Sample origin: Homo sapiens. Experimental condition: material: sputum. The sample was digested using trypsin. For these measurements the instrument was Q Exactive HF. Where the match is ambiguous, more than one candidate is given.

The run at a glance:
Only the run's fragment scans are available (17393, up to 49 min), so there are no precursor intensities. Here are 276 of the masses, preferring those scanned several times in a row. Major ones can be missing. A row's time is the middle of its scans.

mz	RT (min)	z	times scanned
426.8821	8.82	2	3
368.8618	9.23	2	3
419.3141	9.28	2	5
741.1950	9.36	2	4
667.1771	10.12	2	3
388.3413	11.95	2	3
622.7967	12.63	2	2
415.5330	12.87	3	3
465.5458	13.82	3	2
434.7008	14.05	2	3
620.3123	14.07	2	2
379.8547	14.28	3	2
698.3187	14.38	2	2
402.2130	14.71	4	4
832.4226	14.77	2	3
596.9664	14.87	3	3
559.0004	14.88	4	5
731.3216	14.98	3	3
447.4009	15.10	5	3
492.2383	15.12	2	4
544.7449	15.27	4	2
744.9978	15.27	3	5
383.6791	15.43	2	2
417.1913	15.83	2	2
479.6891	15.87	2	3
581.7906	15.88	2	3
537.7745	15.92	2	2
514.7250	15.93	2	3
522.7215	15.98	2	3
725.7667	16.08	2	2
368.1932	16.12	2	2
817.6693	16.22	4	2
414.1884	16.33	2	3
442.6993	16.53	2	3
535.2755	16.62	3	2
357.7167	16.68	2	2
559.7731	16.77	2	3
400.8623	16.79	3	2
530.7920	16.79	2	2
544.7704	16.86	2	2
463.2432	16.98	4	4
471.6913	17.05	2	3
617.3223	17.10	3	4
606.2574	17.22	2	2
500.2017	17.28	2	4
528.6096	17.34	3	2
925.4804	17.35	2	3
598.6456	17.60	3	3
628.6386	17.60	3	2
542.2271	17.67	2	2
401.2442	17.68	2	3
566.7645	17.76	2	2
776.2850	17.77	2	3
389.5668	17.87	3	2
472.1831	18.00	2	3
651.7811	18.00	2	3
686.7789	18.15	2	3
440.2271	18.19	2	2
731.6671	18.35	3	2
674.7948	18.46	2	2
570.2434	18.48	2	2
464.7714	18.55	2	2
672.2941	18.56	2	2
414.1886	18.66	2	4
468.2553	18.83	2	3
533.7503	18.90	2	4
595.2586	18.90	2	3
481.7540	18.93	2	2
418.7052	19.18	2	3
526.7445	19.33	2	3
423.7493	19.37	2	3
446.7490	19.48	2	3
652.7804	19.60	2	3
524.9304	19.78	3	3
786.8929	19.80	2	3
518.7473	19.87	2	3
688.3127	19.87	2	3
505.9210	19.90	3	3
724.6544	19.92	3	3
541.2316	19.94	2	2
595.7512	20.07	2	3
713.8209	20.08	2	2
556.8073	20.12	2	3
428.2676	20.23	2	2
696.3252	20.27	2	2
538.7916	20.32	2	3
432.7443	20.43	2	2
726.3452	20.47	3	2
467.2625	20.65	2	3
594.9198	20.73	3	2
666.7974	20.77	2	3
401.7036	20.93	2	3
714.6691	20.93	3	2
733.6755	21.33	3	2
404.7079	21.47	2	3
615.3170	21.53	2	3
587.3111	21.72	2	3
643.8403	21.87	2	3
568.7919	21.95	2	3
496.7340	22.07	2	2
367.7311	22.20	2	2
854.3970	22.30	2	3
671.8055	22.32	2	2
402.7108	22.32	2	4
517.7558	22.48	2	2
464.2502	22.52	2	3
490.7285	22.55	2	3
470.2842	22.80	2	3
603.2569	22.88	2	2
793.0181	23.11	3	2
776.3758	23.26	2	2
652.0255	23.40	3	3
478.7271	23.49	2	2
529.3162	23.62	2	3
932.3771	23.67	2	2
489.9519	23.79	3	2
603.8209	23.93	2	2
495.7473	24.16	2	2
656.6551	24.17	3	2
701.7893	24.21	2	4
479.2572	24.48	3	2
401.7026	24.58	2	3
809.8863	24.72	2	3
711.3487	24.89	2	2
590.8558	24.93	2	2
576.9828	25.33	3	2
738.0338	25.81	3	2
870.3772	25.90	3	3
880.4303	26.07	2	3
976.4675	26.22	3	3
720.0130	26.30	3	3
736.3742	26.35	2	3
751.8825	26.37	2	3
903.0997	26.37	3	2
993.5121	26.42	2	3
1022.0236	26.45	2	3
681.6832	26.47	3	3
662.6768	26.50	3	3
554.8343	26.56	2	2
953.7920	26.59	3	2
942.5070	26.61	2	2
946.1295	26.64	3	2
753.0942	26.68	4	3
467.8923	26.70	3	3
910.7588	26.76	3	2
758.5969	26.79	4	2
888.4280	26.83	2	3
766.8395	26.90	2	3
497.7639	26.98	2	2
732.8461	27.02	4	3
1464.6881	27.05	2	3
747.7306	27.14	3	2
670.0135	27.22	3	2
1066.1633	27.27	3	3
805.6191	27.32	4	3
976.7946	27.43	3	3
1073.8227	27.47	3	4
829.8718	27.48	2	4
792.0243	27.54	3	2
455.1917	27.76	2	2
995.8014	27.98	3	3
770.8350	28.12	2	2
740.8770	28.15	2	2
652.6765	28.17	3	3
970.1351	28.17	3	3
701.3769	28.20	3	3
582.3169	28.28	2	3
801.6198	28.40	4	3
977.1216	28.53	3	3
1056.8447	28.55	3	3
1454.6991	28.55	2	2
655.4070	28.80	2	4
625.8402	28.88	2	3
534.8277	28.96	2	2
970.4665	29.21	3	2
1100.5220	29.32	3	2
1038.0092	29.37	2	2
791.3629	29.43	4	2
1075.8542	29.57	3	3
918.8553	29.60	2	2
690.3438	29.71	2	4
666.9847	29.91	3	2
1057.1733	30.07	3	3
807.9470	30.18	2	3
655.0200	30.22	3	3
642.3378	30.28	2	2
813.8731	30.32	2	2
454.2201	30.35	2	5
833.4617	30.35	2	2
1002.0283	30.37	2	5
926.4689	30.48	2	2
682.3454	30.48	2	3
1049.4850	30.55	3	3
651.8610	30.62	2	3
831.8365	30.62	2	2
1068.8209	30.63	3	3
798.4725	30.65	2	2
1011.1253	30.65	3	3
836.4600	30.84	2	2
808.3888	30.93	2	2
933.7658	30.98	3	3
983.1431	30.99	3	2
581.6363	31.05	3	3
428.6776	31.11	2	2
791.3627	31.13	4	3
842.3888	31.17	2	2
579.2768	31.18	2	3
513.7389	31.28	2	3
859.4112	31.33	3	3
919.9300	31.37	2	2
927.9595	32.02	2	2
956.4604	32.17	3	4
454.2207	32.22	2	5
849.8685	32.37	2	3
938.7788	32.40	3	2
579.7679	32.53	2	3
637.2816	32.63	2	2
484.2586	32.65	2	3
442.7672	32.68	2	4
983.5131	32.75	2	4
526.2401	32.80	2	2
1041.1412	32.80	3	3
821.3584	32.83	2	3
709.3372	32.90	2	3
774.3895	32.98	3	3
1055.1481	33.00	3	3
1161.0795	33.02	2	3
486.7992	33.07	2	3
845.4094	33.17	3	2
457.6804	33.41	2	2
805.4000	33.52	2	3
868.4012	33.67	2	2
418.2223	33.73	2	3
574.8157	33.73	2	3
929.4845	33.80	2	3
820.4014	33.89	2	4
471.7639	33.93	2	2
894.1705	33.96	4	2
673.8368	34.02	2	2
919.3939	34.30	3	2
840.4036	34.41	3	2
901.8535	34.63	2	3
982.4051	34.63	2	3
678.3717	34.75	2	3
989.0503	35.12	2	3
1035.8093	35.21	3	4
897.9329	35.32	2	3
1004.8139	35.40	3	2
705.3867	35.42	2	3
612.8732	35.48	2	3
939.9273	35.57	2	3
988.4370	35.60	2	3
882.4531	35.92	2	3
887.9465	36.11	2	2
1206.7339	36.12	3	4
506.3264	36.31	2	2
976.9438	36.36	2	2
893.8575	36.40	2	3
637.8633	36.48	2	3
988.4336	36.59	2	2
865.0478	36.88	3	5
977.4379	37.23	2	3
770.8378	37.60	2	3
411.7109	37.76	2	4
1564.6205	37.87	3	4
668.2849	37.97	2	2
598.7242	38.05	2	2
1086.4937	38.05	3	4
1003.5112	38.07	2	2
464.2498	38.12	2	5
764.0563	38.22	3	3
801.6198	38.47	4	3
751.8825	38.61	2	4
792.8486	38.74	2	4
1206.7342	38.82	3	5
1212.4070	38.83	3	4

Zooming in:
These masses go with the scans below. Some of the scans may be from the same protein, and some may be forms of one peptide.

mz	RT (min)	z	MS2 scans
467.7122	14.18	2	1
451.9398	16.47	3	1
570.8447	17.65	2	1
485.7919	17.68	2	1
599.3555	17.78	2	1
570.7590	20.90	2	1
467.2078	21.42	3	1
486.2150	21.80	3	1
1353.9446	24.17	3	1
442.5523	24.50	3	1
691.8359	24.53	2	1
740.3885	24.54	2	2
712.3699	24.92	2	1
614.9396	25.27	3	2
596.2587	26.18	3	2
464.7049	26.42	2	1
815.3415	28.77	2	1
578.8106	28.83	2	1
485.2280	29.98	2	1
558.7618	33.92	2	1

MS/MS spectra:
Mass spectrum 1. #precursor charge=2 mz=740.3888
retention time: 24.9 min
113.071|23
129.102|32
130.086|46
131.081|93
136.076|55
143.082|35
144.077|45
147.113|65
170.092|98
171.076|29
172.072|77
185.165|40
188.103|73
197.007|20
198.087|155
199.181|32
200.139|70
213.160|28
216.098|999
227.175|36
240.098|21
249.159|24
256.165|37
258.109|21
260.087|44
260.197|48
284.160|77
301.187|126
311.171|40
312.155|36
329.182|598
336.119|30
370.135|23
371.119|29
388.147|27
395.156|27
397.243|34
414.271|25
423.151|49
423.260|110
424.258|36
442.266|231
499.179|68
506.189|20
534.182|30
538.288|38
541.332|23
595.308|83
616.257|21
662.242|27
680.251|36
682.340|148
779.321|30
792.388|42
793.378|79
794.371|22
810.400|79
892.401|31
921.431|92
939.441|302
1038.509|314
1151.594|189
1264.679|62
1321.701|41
Shortlist:
1) [Carbamidomethyl]-TGLLVEQSGDYIK (confidence 0.85)
Peak identities: 147.113 = y1 | 260.197 = y2 | 423.260 = y3 | 538.288 = y4 | 595.308 = y5 | 682.340 = y6 | 810.400 = y7 | 939.441 = y8 | 1038.509 = y9 | 1151.594 = y10 | 1264.679 = y11 | 1321.701 = y12 | 216.098 = b2 | 329.182 = b3 | 442.266 = b4 | 541.332 = b5 | 129.102 = y1-H2O | 130.086 = y1-NH3 | 792.388 = y7-H2O | 793.378 = y7-NH3 | 921.431 = y8-H2O | 198.087 = b2-H2O | 311.171 = b3-H2O | 424.258 = b4-H2O | 131.081 = a1 | 188.103 = a2 | 301.187 = a3 | 414.271 = a4 | 185.165 = LV-CO internal | 199.181 = LL-CO internal | 213.160 = LV internal | 227.175 = LL internal | 240.098 = EQ-H2O internal | 258.109 = EQ internal | 260.087 = SGD internal | 336.119 = GDY internal | 388.147 = QSGD internal | 423.151 = SGDY internal | 136.076 = Imm-Y

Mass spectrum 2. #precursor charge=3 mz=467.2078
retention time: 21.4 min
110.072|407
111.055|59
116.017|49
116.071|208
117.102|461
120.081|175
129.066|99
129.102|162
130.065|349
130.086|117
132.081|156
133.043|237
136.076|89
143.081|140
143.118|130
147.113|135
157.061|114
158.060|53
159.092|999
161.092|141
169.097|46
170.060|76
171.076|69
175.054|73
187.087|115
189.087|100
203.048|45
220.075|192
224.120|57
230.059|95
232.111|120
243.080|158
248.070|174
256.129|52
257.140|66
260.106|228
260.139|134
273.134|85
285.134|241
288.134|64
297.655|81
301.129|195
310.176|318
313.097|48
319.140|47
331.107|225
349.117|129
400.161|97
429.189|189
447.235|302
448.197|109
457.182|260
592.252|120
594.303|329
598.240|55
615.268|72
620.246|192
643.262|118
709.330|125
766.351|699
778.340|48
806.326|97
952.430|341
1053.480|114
Shortlist:
1) VC[Carbamidomethyl]STWGDFHYK (confidence 0.99)
Peak identities: 147.113 = y1 | 310.176 = y2 | 447.235 = y3 | 224.120 = y3^2 | 594.303 = y4 | 297.655 = y4^2 | 709.330 = y5 | 766.351 = y6 | 952.430 = y7 | 1053.480 = y8 | 260.106 = b2 | 129.102 = y1-H2O | 130.086 = y1-NH3 | 232.111 = a2 | 319.140 = a3 | 161.092 = ST-CO internal | 171.076 = ST-H2O internal | 189.087 = ST internal | 220.075 = C[Carbamidomethyl]S-CO internal | 230.059 = C[Carbamidomethyl]S-H2O internal | 248.070 = C[Carbamidomethyl]S internal | 257.140 = FH-CO internal | 260.139 = TW-CO internal | 273.134 = HY-CO internal | 285.134 = FH internal | 288.134 = TW internal | 301.129 = HY internal | 331.107 = C[Carbamidomethyl]ST-H2O internal | 349.117 = C[Carbamidomethyl]ST internal | 400.161 = DFH internal | 448.197 = FHY internal | 457.182 = GDFH internal | 110.072 = Imm-H | 120.081 = Imm-F | 133.043 = Imm-C(cam) | 136.076 = Imm-Y | 159.092 = Imm-W

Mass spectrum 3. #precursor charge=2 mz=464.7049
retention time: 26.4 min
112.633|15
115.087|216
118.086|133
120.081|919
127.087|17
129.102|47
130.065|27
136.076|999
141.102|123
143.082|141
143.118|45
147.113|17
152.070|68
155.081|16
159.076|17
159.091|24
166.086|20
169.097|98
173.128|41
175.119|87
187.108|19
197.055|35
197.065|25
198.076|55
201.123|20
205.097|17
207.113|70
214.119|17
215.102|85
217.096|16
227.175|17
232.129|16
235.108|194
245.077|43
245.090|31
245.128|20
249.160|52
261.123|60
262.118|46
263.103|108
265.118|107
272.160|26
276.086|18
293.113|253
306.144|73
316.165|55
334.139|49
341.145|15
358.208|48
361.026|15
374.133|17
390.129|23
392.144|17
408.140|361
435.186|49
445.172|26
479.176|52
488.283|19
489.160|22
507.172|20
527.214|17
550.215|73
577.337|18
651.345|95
Shortlist:
1) AAYEDFNV (confidence 0.80)
Peak identities: 118.086 = y1 | 232.129 = y2 | 143.082 = b2 | 306.144 = b3 | 435.186 = b4 | 550.215 = b5 | 214.119 = y2-H2O | 215.102 = y2-NH3 | 115.087 = a2 | 207.113 = AY-CO internal | 235.108 = AY internal | 245.077 = ED internal | 262.118 = FN internal | 263.103 = DF internal | 265.118 = YE-CO internal | 293.113 = YE internal | 374.133 = EDF-H2O internal | 390.129 = YED-H2O internal | 392.144 = EDF internal | 408.140 = YED internal | 479.176 = AYED internal | 120.081 = Imm-F | 136.076 = Imm-Y

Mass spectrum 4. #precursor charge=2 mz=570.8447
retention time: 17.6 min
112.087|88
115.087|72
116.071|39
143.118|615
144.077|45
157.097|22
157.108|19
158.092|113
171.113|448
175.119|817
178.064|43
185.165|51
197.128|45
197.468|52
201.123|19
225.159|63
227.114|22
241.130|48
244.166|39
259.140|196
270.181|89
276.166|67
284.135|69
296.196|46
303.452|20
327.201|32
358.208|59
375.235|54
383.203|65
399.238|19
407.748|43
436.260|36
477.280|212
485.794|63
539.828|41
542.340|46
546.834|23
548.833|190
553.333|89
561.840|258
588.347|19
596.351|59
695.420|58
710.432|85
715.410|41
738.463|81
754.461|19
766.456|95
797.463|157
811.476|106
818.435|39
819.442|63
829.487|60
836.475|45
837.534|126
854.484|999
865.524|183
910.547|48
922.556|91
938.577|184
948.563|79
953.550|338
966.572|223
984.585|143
Shortlist:
1) GLVGSRPVVTR (confidence 0.99)
Peak identities: 175.119 = y1 | 276.166 = y2 | 375.235 = y3 | 407.748 = y7^2 | 436.260 = y8^2 | 485.794 = y9^2 | 542.340 = y10^2 | 171.113 = b2 | 270.181 = b3 | 327.201 = b4 | 766.456 = b8 | 865.524 = b9 | 966.572 = b10 | 157.108 = y1-H2O | 158.092 = y1-NH3 | 259.140 = y2-NH3 | 358.208 = y3-NH3 | 710.432 = y6-NH3 | 797.463 = y7-NH3 | 399.238 = y7-NH3^2 | 854.484 = y8-NH3 | 953.550 = y9-NH3 | 477.280 = y9-NH3^2 | 948.563 = b10-H2O | 143.118 = a2 | 738.463 = a8 | 837.534 = a9 | 938.577 = a10 | 561.840 = precursor-H2O^2 | 157.097 = VG internal | 197.128 = PV internal | 201.123 = VT internal | 296.196 = PVV internal | 112.087 = Imm-R-NH3

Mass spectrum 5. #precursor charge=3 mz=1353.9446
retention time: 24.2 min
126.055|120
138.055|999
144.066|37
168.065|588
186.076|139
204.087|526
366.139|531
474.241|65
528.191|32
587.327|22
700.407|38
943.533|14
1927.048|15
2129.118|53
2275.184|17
Shortlist:
1) AQGLVLEASN[Glycan:HexNAc5Hex6Fuc1]GSVLINGQR (confidence 0.90)
Peak identities: 474.241 = y4 | 587.327 = y5 | 700.407 = y6 | 943.533 = y9 | 138.055 = oxonium HexNAc fragment | 144.066 = oxonium HexNAc fragment | 168.065 = oxonium HexNAc-2H2O | 186.076 = oxonium HexNAc-H2O | 204.087 = oxonium HexNAc | 366.139 = oxonium HexHexNAc | 528.191 = oxonium Hex2HexNAc | 2129.118 = Y1 | 2275.184 = Y1+Fuc

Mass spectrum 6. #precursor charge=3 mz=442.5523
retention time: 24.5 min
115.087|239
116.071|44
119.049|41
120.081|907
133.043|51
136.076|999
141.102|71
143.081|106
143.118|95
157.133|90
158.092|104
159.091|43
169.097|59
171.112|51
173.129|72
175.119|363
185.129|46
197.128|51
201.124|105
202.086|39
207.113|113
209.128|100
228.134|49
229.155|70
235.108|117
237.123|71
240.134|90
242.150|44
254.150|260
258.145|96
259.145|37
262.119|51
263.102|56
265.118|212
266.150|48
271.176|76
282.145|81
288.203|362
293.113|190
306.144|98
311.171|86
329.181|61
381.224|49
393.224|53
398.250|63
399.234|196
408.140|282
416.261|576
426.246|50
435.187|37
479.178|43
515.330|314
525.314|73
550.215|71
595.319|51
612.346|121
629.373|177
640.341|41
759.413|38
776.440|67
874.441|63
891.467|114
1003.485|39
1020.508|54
Shortlist:
1) AAYEDFNVQLR (confidence 0.99)
Peak identities: 175.119 = y1 | 288.203 = y2 | 416.261 = y3 | 515.330 = y4 | 629.373 = y5 | 776.440 = y6 | 891.467 = y7 | 1020.508 = y8 | 143.081 = b2 | 306.144 = b3 | 435.187 = b4 | 550.215 = b5 | 158.092 = y1-NH3 | 271.176 = y2-NH3 | 398.250 = y3-H2O | 399.234 = y3-NH3 | 612.346 = y5-NH3 | 759.413 = y6-NH3 | 874.441 = y7-NH3 | 1003.485 = y8-NH3 | 115.087 = a2 | 207.113 = AY-CO internal | 228.134 = VQ internal | 235.108 = AY internal | 242.150 = QL internal | 262.119 = FN internal | 263.102 = DF internal | 265.118 = YE-CO internal | 293.113 = YE internal | 408.140 = YED internal | 479.178 = AYED internal | 120.081 = Imm-F | 136.076 = Imm-Y

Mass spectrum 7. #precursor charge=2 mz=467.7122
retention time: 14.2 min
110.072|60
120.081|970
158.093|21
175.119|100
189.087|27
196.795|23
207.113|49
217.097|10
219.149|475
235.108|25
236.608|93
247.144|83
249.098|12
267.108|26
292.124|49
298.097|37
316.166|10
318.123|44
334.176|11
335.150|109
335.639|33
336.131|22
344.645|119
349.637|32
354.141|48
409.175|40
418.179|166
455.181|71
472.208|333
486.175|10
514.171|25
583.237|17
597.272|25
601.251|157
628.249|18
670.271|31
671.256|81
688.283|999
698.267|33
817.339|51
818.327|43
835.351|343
Shortlist:
1) VFSEHC[Carbamidomethyl]R (confidence 0.99)
Peak identities: 175.119 = y1 | 335.150 = y2 | 472.208 = y3 | 601.251 = y4 | 688.283 = y5 | 344.645 = y5^2 | 835.351 = y6 | 418.179 = y6^2 | 247.144 = b2 | 334.176 = b3 | 158.093 = y1-NH3 | 318.123 = y2-NH3 | 455.181 = y3-NH3 | 583.237 = y4-H2O | 292.124 = y4-H2O^2 | 670.271 = y5-H2O | 671.256 = y5-NH3 | 335.639 = y5-H2O^2 | 336.131 = y5-NH3^2 | 817.339 = y6-H2O | 818.327 = y6-NH3 | 409.175 = y6-H2O^2 | 316.166 = b3-H2O | 219.149 = a2 | 207.113 = FS-CO internal | 217.097 = FS-H2O internal | 235.108 = FS internal | 249.098 = EH-H2O internal | 267.108 = EH internal | 298.097 = HC[Carbamidomethyl] internal | 354.141 = SEH internal | 514.171 = SEHC[Carbamidomethyl] internal | 110.072 = Imm-H | 120.081 = Imm-F

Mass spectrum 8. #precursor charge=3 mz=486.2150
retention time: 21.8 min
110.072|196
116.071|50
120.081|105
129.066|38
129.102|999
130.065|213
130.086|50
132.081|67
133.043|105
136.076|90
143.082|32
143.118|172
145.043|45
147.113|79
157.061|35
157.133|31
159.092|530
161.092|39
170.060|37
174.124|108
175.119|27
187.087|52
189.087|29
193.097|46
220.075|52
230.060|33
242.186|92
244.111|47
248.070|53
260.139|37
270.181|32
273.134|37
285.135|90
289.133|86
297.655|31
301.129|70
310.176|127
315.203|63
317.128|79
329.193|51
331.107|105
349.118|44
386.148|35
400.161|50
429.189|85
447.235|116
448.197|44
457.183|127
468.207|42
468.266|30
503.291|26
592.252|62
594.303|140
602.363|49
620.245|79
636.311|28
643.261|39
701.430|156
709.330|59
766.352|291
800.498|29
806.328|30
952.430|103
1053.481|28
Against scan 2, the neutral mass is about 57.02 Da heavier. Shared peaks include that scan's y2, y3, y4, y4^2, y5, y6, y7 and y8. Shifted by that mass: scan 2's b2 to 317.128.
Shortlist:
1) [Carbamidomethyl]-VC[Carbamidomethyl]STWGDFHYK (confidence 0.90)
Peak identities: 147.113 = y1 | 310.176 = y2 | 447.235 = y3 | 594.303 = y4 | 297.655 = y4^2 | 709.330 = y5 | 766.352 = y6 | 952.430 = y7 | 1053.481 = y8 | 317.128 = b2 | 130.086 = y1-NH3 | 468.207 = y7-NH3^2 | 386.148 = b3-H2O | 129.102 = a1 | 289.133 = a2 | 161.092 = ST-CO internal | 189.087 = ST internal | 220.075 = C[Carbamidomethyl]S-CO internal | 230.060 = C[Carbamidomethyl]S-H2O internal | 248.070 = C[Carbamidomethyl]S internal | 273.134 = HY-CO internal | 285.135 = FH internal | 301.129 = HY internal | 331.107 = C[Carbamidomethyl]ST-H2O internal | 349.118 = C[Carbamidomethyl]ST internal | 400.161 = DFH internal | 448.197 = FHY internal | 457.183 = GDFH internal | 110.072 = Imm-H | 120.081 = Imm-F | 133.043 = Imm-C(cam) | 136.076 = Imm-Y | 159.092 = Imm-W

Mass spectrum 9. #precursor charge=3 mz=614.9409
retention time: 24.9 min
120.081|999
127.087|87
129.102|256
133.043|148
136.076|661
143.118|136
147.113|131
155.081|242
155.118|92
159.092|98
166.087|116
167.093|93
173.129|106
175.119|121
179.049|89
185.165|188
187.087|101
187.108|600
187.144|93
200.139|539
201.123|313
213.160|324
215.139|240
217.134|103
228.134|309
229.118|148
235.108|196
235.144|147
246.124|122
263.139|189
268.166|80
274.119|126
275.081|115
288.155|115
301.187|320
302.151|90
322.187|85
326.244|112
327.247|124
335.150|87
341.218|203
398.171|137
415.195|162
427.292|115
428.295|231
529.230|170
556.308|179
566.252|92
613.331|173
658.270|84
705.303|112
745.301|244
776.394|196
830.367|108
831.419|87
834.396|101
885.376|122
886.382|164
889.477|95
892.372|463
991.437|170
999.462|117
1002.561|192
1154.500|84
Shortlist:
1) FPGLC[Carbamidomethyl]NYVFSEH[Carbamidomethyl]C[Carbamidomethyl]R (confidence 0.90)
Peak identities: 175.119 = y1 | 335.150 = y2 | 529.230 = y3 | 658.270 = y4 | 745.301 = y5 | 892.372 = y6 | 991.437 = y7 | 1154.500 = y8 | 302.151 = b3 | 217.134 = a2 | 268.166 = PGL internal | 705.303 = PGLC[Carbamidomethyl]NY internal | 120.081 = Imm-F | 133.043 = Imm-C(cam) | 136.076 = Imm-Y

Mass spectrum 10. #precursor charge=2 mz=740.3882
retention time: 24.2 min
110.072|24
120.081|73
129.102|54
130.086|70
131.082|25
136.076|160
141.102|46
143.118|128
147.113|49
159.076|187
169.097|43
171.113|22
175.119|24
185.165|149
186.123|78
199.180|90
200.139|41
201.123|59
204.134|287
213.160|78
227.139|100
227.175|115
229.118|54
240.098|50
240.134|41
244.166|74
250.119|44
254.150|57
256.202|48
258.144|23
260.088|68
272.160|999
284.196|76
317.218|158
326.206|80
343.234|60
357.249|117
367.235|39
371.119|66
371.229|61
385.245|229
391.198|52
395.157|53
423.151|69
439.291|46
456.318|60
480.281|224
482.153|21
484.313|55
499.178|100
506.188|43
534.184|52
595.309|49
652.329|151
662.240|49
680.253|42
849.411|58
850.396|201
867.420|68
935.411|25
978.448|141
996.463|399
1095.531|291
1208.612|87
Shortlist: unassigned

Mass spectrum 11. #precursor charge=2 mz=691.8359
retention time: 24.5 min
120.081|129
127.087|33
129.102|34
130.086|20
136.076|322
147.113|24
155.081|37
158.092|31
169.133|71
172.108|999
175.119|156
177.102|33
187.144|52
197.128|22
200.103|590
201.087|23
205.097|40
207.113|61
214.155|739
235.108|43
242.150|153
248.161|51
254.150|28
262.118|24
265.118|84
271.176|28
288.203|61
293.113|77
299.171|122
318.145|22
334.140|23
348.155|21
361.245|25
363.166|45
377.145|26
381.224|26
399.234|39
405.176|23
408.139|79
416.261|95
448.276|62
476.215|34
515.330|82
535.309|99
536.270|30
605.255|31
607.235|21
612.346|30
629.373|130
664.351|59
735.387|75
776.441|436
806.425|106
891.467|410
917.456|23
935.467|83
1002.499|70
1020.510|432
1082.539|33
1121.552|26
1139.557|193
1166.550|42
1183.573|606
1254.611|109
Relative to scan 6, the neutral mass is about 57.02 Da heavier. The peaks in common include that scan's y1, y2, y3, y4, y5, y6, y7 and y8. Shifted by that mass: scan 6's b2 to 200.103, b3 to 363.166, b5 to 607.235.
Shortlist:
1) [Carbamidomethyl]-AAYEDFNVQLR (confidence 0.85)
Peak identities: 175.119 = y1 | 288.203 = y2 | 416.261 = y3 | 515.330 = y4 | 629.373 = y5 | 776.441 = y6 | 891.467 = y7 | 1020.510 = y8 | 1183.573 = y9 | 1254.611 = y10 | 200.103 = b2 | 363.166 = b3 | 607.235 = b5 | 158.092 = y1-NH3 | 271.176 = y2-NH3 | 399.234 = y3-NH3 | 612.346 = y5-NH3 | 1002.499 = y8-H2O | 1166.550 = y9-NH3 | 172.108 = a2 | 207.113 = AY-CO internal | 214.155 = QL-CO internal | 235.108 = AY internal | 242.150 = QL internal | 262.118 = FN internal | 265.118 = YE-CO internal | 293.113 = YE internal | 377.145 = DFN internal | 408.139 = YED internal | 476.215 = DFNV internal | 120.081 = Imm-F | 136.076 = Imm-Y

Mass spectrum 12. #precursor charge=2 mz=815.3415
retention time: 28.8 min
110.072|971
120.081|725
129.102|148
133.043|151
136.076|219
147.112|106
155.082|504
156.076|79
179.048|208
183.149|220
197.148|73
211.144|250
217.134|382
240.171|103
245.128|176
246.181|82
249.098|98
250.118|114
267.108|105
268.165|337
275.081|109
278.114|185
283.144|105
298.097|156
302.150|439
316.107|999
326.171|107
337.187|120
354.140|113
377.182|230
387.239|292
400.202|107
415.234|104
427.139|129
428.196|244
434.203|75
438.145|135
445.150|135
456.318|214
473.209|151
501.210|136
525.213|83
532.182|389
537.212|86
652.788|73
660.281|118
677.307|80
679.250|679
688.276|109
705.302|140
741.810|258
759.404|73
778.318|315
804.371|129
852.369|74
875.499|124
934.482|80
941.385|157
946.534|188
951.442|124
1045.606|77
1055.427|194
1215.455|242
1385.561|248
Compared with scan 9, this peptide measures about 213.13 Da lighter. Recurring here: scan 9's b3. Shifted by that mass: scan 9's y5 to 532.182 (y4 here), y6 to 679.250 (y5 here), y7 to 778.318 (y6 here), y8 to 941.385 (y7 here).
Shortlist:
1) FPGLC[Carbamidomethyl]NYVFSEHC[Carbamidomethyl] (confidence 0.99)
Peak identities: 179.048 = y1 | 316.107 = y2 | 445.150 = y3 | 532.182 = y4 | 679.250 = y5 | 778.318 = y6 | 941.385 = y7 | 1055.427 = y8 | 1215.455 = y9 | 1385.561 = y11 | 741.810 = y12^2 | 245.128 = b2 | 302.150 = b3 | 415.234 = b4 | 852.369 = b7 | 951.442 = b8 | 298.097 = y2-H2O | 427.139 = y3-H2O | 217.134 = a2 | 387.239 = a4 | 155.082 = PG internal | 249.098 = EH-H2O internal | 250.118 = NY-CO internal | 267.108 = EH internal | 268.165 = PGL internal | 275.081 = C[Carbamidomethyl]N internal | 278.114 = NY internal | 354.140 = SEH internal | 377.182 = NYV internal | 428.196 = PGLC[Carbamidomethyl] internal | 438.145 = C[Carbamidomethyl]NY internal | 501.210 = FSEH internal | 537.212 = C[Carbamidomethyl]NYV internal | 705.302 = PGLC[Carbamidomethyl]NY internal | 110.072 = Imm-H | 120.081 = Imm-F | 133.043 = Imm-C(cam) | 136.076 = Imm-Y

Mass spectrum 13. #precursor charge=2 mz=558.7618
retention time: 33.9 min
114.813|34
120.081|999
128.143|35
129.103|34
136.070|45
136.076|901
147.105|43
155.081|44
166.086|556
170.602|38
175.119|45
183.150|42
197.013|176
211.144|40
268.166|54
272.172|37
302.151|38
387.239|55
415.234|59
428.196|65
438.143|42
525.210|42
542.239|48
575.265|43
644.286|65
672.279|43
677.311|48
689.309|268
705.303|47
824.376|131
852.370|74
Relative to scan 12, this peptide measures about 513.16 Da lighter. Recurring here: scan 12's b3, b4 and b7. Shifted by that mass: that scan's y5 to 166.086 (y1 here).
Shortlist:
1) FPGLC[Carbamidomethyl]NYVF (confidence 0.99)
Peak identities: 166.086 = y1 | 302.151 = b3 | 415.234 = b4 | 575.265 = b5 | 689.309 = b6 | 852.370 = b7 | 672.279 = b6-NH3 | 387.239 = a4 | 824.376 = a7 | 155.081 = PG internal | 268.166 = PGL internal | 428.196 = PGLC[Carbamidomethyl] internal | 438.143 = C[Carbamidomethyl]NY internal | 542.239 = PGLC[Carbamidomethyl]N internal | 705.303 = PGLC[Carbamidomethyl]NY internal | 120.081 = Imm-F | 136.076 = Imm-Y

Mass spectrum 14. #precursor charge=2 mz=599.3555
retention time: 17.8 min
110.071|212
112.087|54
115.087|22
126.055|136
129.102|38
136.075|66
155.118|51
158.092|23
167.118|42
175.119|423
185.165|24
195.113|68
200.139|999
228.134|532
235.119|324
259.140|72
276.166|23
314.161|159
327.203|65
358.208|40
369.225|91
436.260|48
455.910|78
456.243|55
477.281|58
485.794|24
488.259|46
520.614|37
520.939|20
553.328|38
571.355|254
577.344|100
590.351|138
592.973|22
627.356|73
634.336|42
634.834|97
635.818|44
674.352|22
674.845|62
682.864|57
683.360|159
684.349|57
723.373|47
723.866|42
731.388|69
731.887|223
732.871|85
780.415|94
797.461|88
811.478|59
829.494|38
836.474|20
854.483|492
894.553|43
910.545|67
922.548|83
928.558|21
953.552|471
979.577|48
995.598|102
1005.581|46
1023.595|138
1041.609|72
Compared with scan 4, this peptide measures about 57.02 Da heavier. The peaks in common include that scan's y1, y2, y8^2 and y9^2. Shifted by that mass: scan 4's b2 to 228.134, b3 to 327.203, b9 to 922.548, b10 to 1023.595.
Shortlist:
1) [Carbamidomethyl]-GLVGSRPVVTR (confidence 0.65)
Peak identities: 175.119 = y1 | 276.166 = y2 | 571.355 = y5 | 436.260 = y8^2 | 485.794 = y9^2 | 228.134 = b2 | 327.203 = b3 | 627.356 = b6 | 922.548 = b9 | 1023.595 = b10 | 158.092 = y1-NH3 | 259.140 = y2-NH3 | 358.208 = y3-NH3 | 797.461 = y7-NH3 | 854.483 = y8-NH3 | 953.552 = y9-NH3 | 477.281 = y9-NH3^2 | 1005.581 = b10-H2O | 200.139 = a2 | 894.553 = a9 | 995.598 = a10 | 590.351 = precursor-H2O^2 | 112.087 = Imm-R-NH3

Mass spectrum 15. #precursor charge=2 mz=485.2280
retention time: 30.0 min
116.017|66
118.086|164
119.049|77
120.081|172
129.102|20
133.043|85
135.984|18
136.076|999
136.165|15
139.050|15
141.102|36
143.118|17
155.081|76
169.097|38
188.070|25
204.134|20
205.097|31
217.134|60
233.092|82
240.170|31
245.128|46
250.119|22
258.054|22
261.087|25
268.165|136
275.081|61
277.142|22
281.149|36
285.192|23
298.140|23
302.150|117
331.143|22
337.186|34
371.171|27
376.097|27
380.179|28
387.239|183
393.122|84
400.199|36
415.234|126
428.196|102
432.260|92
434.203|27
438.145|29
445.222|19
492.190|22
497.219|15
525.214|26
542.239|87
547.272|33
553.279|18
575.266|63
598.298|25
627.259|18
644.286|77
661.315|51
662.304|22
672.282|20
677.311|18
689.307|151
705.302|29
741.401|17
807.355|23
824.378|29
Relative to scan 13, this peptide measures about 147.07 Da lighter. The peaks in common include that scan's b3, b4, b5 and b6.
Shortlist:
1) FPGLC[Carbamidomethyl]NYV (confidence 0.98)
Peak identities: 118.086 = y1 | 281.149 = y2 | 245.128 = b2 | 302.150 = b3 | 415.234 = b4 | 575.266 = b5 | 689.307 = b6 | 672.282 = b6-NH3 | 217.134 = a2 | 387.239 = a4 | 547.272 = a5 | 661.315 = a6 | 155.081 = PG internal | 268.165 = PGL internal | 275.081 = C[Carbamidomethyl]N internal | 331.143 = GLC[Carbamidomethyl] internal | 428.196 = PGLC[Carbamidomethyl] internal | 438.145 = C[Carbamidomethyl]NY internal | 542.239 = PGLC[Carbamidomethyl]N internal | 705.302 = PGLC[Carbamidomethyl]NY internal | 120.081 = Imm-F | 133.043 = Imm-C(cam) | 136.076 = Imm-Y

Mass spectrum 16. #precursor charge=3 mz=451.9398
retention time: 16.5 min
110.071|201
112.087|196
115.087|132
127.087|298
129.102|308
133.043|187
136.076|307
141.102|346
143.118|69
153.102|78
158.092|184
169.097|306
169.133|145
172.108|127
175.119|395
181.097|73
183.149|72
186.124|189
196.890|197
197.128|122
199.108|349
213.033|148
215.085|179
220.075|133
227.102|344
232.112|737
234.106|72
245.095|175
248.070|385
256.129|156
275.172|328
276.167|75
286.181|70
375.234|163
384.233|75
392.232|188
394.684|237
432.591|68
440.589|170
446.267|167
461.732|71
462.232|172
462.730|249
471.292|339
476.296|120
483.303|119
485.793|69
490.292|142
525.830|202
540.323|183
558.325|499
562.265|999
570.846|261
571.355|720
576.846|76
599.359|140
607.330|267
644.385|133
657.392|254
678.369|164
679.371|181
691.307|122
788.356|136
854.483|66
Against scan 4, this peptide measures about 213.12 Da heavier. Recurring here: that scan's y1, y2, y3 and y9^2. Shifted by that mass: that scan's b2 to 384.233 (b3 here), b3 to 483.303 (b4 here), b4 to 540.323 (b5 here).
Shortlist:
1) [Carbamidomethyl]-RGLVGSRPVVTR (confidence 0.65)
Peak identities: 175.119 = y1 | 276.167 = y2 | 375.234 = y3 | 571.355 = y5 | 286.181 = y5^2 | 485.793 = y9^2 | 570.846 = y11^2 | 384.233 = b3 | 483.303 = b4 | 540.323 = b5 | 392.232 = b7^2 | 490.292 = b9^2 | 158.092 = y1-NH3 | 854.483 = y8-NH3 | 446.267 = precursor-NH3^3 | 112.087 = Imm-R-NH3

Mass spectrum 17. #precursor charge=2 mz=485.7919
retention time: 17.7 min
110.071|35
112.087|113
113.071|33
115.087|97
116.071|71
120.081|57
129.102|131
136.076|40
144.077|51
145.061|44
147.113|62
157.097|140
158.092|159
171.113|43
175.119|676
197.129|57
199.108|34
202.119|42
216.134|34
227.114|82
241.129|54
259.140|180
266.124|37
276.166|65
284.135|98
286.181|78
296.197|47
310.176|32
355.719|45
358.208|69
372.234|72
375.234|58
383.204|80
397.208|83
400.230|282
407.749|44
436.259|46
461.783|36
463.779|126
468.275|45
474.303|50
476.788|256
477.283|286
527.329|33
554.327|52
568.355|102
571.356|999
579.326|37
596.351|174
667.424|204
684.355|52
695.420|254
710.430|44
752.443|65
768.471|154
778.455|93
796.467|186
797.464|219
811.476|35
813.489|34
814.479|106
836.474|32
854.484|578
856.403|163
Relative to scan 4, this peptide measures about 170.11 Da lighter. The peaks in common include that scan's y1, y2, y3, y7^2 and y8^2. Shifted by that mass: that scan's b4 to 157.097 (b2 here), b8 to 596.351 (b6 here), b9 to 695.420 (b7 here), b10 to 796.467 (b8 here).
Shortlist:
1) VGSRPVVTR (confidence 0.99)
Peak identities: 175.119 = y1 | 276.166 = y2 | 375.234 = y3 | 474.303 = y4 | 571.356 = y5 | 286.181 = y5^2 | 407.749 = y7^2 | 436.259 = y8^2 | 157.097 = b2 | 400.230 = b4 | 596.351 = b6 | 695.420 = b7 | 796.467 = b8 | 158.092 = y1-NH3 | 259.140 = y2-NH3 | 358.208 = y3-NH3 | 554.327 = y5-NH3 | 710.430 = y6-NH3 | 355.719 = y6-NH3^2 | 797.464 = y7-NH3 | 854.484 = y8-NH3 | 383.204 = b4-NH3 | 579.326 = b6-NH3 | 778.455 = b8-H2O | 129.102 = a2 | 216.134 = a3 | 372.234 = a4 | 568.355 = a6 | 667.424 = a7 | 768.471 = a8 | 476.788 = precursor-H2O^2 | 477.283 = precursor-NH3^2 | 145.061 = GS internal | 197.129 = PV internal | 296.197 = PVV internal | 112.087 = Imm-R-NH3

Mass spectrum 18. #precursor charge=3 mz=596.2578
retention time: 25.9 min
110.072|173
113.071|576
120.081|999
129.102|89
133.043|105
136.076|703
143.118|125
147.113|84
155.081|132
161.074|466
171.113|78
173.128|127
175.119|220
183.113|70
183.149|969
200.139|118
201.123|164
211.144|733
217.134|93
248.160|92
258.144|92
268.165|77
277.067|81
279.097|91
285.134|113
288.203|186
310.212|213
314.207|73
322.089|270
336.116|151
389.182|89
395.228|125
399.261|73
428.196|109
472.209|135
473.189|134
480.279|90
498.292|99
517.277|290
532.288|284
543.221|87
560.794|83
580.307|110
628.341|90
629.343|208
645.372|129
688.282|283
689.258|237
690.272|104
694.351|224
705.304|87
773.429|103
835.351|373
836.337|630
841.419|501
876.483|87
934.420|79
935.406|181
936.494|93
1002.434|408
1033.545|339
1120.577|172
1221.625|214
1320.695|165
Against scan 7, this peptide measures about 852.34 Da heavier. Recurring here: that scan's y1, y3, y5 and y6.
Shortlist:
1) FPGLC[Carbamidomethyl]N[Deamidated]YVFSEHC[Carbamidomethyl]R (confidence 0.50)
Peak identities: 175.119 = y1 | 472.209 = y3 | 688.282 = y5 | 835.351 = y6 | 934.420 = y7 | 217.134 = a2 | 268.165 = PGL internal | 428.196 = PGLC[Carbamidomethyl] internal | 543.221 = PGLC[Carbamidomethyl]N[Deamidated] internal | 110.072 = Imm-H | 120.081 = Imm-F | 133.043 = Imm-C(cam) | 136.076 = Imm-Y

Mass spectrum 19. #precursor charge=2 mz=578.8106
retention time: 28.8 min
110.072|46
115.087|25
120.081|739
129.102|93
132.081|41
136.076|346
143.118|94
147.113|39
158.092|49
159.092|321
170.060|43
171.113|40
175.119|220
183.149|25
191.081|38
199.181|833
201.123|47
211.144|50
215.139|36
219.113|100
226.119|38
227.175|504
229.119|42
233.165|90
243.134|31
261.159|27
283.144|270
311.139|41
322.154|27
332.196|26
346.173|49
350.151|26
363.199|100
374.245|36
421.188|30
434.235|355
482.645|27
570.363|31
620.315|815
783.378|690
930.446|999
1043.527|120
Shortlist: unidentified

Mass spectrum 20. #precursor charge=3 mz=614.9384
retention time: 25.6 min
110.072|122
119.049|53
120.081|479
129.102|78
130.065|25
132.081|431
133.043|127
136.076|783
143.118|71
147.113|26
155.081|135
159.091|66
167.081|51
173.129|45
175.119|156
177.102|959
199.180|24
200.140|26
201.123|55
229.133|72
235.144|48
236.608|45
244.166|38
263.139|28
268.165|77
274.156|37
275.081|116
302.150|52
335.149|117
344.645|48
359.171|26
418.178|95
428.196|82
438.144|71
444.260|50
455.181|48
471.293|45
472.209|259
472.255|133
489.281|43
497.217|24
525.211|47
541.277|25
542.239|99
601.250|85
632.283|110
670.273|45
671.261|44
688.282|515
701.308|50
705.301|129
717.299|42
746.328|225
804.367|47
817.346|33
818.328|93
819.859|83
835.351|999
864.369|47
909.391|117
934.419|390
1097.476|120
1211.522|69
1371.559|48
Against scan 7, the neutral mass is about 908.38 Da heavier. The peaks in common include scan 7's y1, y2, y3, y4, y5, y5^2, y6 and y6^2.
Shortlist:
1) [Carbamidomethyl]-FPGLC[Carbamidomethyl]NYVFSEHC[Carbamidomethyl]R (confidence 0.90)
Peak identities: 175.119 = y1 | 335.149 = y2 | 472.209 = y3 | 236.608 = y3^2 | 601.250 = y4 | 688.282 = y5 | 344.645 = y5^2 | 835.351 = y6 | 418.178 = y6^2 | 934.419 = y7 | 1097.476 = y8 | 1211.522 = y9 | 1371.559 = y10 | 819.859 = y13^2 | 302.150 = b2 | 359.171 = b3 | 472.255 = b4 | 632.283 = b5 | 746.328 = b6 | 909.391 = b7 | 455.181 = y3-NH3 | 670.273 = y5-H2O | 671.261 = y5-NH3 | 817.346 = y6-H2O | 818.328 = y6-NH3 | 177.102 = a1 | 274.156 = a2 | 444.260 = a4 | 155.081 = PG internal | 235.144 = YV-CO internal | 263.139 = YV internal | 268.165 = PGL internal | 275.081 = C[Carbamidomethyl]N internal | 428.196 = PGLC[Carbamidomethyl] internal | 438.144 = C[Carbamidomethyl]NY internal | 542.239 = PGLC[Carbamidomethyl]N internal | 705.301 = PGLC[Carbamidomethyl]NY internal | 110.072 = Imm-H | 120.081 = Imm-F | 133.043 = Imm-C(cam) | 136.076 = Imm-Y

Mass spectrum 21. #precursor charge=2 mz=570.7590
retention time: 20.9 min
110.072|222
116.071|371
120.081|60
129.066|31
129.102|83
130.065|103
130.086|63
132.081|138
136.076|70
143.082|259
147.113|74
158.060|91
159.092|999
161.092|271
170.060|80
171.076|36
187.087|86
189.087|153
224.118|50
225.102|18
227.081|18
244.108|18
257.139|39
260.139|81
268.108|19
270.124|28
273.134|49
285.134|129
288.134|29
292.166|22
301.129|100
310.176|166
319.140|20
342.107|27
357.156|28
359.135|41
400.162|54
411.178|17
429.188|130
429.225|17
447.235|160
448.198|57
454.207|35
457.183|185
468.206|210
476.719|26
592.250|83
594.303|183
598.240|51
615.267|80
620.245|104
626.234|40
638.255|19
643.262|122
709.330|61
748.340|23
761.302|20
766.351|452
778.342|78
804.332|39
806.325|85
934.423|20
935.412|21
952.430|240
Relative to scan 2, this peptide measures about 259.10 Da lighter. Recurring here: that scan's y1, y2, y3, y4, y5, y6 and y7.
Shortlist:
1) STWGDFHYK (confidence 0.99)
Peak identities: 147.113 = y1 | 310.176 = y2 | 447.235 = y3 | 594.303 = y4 | 709.330 = y5 | 766.351 = y6 | 952.430 = y7 | 476.719 = y7^2 | 189.087 = b2 | 129.102 = y1-H2O | 130.086 = y1-NH3 | 292.166 = y2-H2O | 429.225 = y3-H2O | 748.340 = y6-H2O | 934.423 = y7-H2O | 935.412 = y7-NH3 | 468.206 = y7-NH3^2 | 171.076 = b2-H2O | 357.156 = b3-H2O | 161.092 = a2 | 244.108 = WG internal | 257.139 = FH-CO internal | 260.139 = TW-CO internal | 270.124 = TW-H2O internal | 273.134 = HY-CO internal | 285.134 = FH internal | 288.134 = TW internal | 301.129 = HY internal | 359.135 = WGD internal | 400.162 = DFH internal | 448.198 = FHY internal | 457.183 = GDFH internal | 110.072 = Imm-H | 120.081 = Imm-F | 136.076 = Imm-Y | 159.092 = Imm-W

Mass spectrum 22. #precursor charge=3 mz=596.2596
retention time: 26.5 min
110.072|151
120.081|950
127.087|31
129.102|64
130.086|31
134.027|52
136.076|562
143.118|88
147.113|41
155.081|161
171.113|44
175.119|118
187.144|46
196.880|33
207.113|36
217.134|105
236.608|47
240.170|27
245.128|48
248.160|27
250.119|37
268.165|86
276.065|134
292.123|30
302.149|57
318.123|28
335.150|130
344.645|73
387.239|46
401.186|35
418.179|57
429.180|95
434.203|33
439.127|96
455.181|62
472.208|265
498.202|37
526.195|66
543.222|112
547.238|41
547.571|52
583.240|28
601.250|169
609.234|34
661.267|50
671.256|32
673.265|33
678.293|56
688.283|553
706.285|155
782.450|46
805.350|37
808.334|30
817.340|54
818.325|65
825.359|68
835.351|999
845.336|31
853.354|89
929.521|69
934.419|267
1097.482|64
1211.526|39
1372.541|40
Against scan 20, this peptide measures about 56.04 Da lighter. The peaks in common include that scan's y3^2, y4, y5, y5^2, y6, y6^2, y7 and y8. Moved by the same mass: that scan's b7 to 853.354.
Shortlist:
1) FPGLC[Carbamidomethyl]N[Deamidated]YVFSEHC[Carbamidomethyl]R (confidence 0.95)
Peak identities: 175.119 = y1 | 335.150 = y2 | 472.208 = y3 | 236.608 = y3^2 | 601.250 = y4 | 688.283 = y5 | 344.645 = y5^2 | 835.351 = y6 | 418.179 = y6^2 | 934.419 = y7 | 1097.482 = y8 | 1372.541 = y10 | 547.238 = y13^3 | 245.128 = b2 | 302.149 = b3 | 853.354 = b7 | 318.123 = y2-NH3 | 455.181 = y3-NH3 | 583.240 = y4-H2O | 292.123 = y4-H2O^2 | 671.256 = y5-NH3 | 817.340 = y6-H2O | 818.325 = y6-NH3 | 673.265 = b6-NH3 | 217.134 = a2 | 825.359 = a7 | 127.087 = PG-CO internal | 143.118 = GL-CO internal | 155.081 = PG internal | 171.113 = GL internal | 268.165 = PGL internal | 276.065 = C[Carbamidomethyl]N[Deamidated] internal | 439.127 = C[Carbamidomethyl]N[Deamidated]Y internal | 543.222 = PGLC[Carbamidomethyl]N[Deamidated] internal | 706.285 = PGLC[Carbamidomethyl]N[Deamidated]Y internal | 110.072 = Imm-H | 120.081 = Imm-F | 136.076 = Imm-Y | 547.571 = y13^3 isotope

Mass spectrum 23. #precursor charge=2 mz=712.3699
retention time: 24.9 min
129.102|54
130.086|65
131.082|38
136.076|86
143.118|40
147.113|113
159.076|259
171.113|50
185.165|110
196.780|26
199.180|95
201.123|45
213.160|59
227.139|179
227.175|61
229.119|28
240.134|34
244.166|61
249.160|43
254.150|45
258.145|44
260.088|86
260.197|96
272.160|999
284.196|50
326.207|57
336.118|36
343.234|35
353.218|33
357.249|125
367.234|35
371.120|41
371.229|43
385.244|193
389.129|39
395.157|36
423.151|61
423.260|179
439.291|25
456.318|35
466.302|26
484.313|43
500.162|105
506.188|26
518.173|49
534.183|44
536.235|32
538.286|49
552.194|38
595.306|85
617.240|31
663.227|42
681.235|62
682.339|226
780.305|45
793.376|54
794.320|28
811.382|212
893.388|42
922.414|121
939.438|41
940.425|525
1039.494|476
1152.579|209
Relative to scan 1, this peptide measures about 56.04 Da lighter. Recurring here: that scan's y1, y2, y3, y4, y5 and y6.
Shortlist:
1) TGLLVEQ[Deamidated]SGDYIK (confidence 0.99)
Peak identities: 147.113 = y1 | 260.197 = y2 | 423.260 = y3 | 538.286 = y4 | 595.306 = y5 | 682.339 = y6 | 811.382 = y7 | 940.425 = y8 | 1039.494 = y9 | 1152.579 = y10 | 159.076 = b2 | 272.160 = b3 | 385.244 = b4 | 484.313 = b5 | 129.102 = y1-H2O | 130.086 = y1-NH3 | 793.376 = y7-H2O | 922.414 = y8-H2O | 254.150 = b3-H2O | 367.234 = b4-H2O | 466.302 = b5-H2O | 131.082 = a2 | 244.166 = a3 | 357.249 = a4 | 456.318 = a5 | 143.118 = GL-CO internal | 171.113 = GL internal | 185.165 = LV-CO internal | 199.180 = LL-CO internal | 201.123 = VE-CO internal | 213.160 = LV internal | 227.175 = LL internal | 229.119 = VE internal | 260.088 = SGD internal | 284.196 = GLL internal | 336.118 = GDY internal | 389.129 = Q[Deamidated]SGD internal | 423.151 = SGDY internal | 136.076 = Imm-Y

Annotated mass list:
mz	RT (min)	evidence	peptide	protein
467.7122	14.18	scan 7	VFSEHC[Carbamidomethyl]R	MUC5B
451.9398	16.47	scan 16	[Carbamidomethyl]-RGLVGSRPVVTR (uncertain)	MUC5B, if the peptide is right
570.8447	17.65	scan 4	GLVGSRPVVTR	MUC5B
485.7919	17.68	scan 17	VGSRPVVTR	MUC5B
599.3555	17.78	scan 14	[Carbamidomethyl]-GLVGSRPVVTR (uncertain)	MUC5B, if the peptide is right
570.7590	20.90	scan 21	STWGDFHYK	MUC5B
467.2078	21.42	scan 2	VC[Carbamidomethyl]STWGDFHYK	MUC5B
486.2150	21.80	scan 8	[Carbamidomethyl]-VC[Carbamidomethyl]STWGDFHYK	MUC5B
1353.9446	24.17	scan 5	AQGLVLEASN[Glycan:HexNAc5Hex6Fuc1]GSVLINGQR	MUC5B
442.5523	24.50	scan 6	AAYEDFNVQLR	MUC5B
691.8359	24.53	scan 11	[Carbamidomethyl]-AAYEDFNVQLR	MUC5B
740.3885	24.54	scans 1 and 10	[Carbamidomethyl]-TGLLVEQSGDYIK	MUC5B
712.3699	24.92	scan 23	TGLLVEQ[Deamidated]SGDYIK	MUC5B
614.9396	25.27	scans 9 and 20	[Carbamidomethyl]-FPGLC[Carbamidomethyl]NYVFSEHC[Carbamidomethyl]R	MUC5B
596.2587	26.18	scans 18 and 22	FPGLC[Carbamidomethyl]N[Deamidated]YVFSEHC[Carbamidomethyl]R	MUC5B
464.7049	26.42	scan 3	AAYEDFNV (uncertain)	MUC5B, if the peptide is right
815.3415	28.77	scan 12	FPGLC[Carbamidomethyl]NYVFSEHC[Carbamidomethyl]	MUC5B (or a close relative)
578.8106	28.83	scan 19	not assigned	-
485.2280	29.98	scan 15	FPGLC[Carbamidomethyl]NYV	MUC5B (or a close relative)
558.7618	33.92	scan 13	FPGLC[Carbamidomethyl]NYVF	MUC5B (or a close relative)

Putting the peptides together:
- Scans 1, 2, 4, 5, 6, 7, 8, 9, 11, 12, 13, 15, 17, 20, 21, 22 and 23: 12 peptides of Mucin-5B (MUC5B, Q9HC84). These scans cover residues 76-86, 95-119, 121-131, 136-154 and 162-174 of its 5762 residues. 3 of the peptides could also come from a close relative. Scans 3, 14, 16 and 18 may belong here too.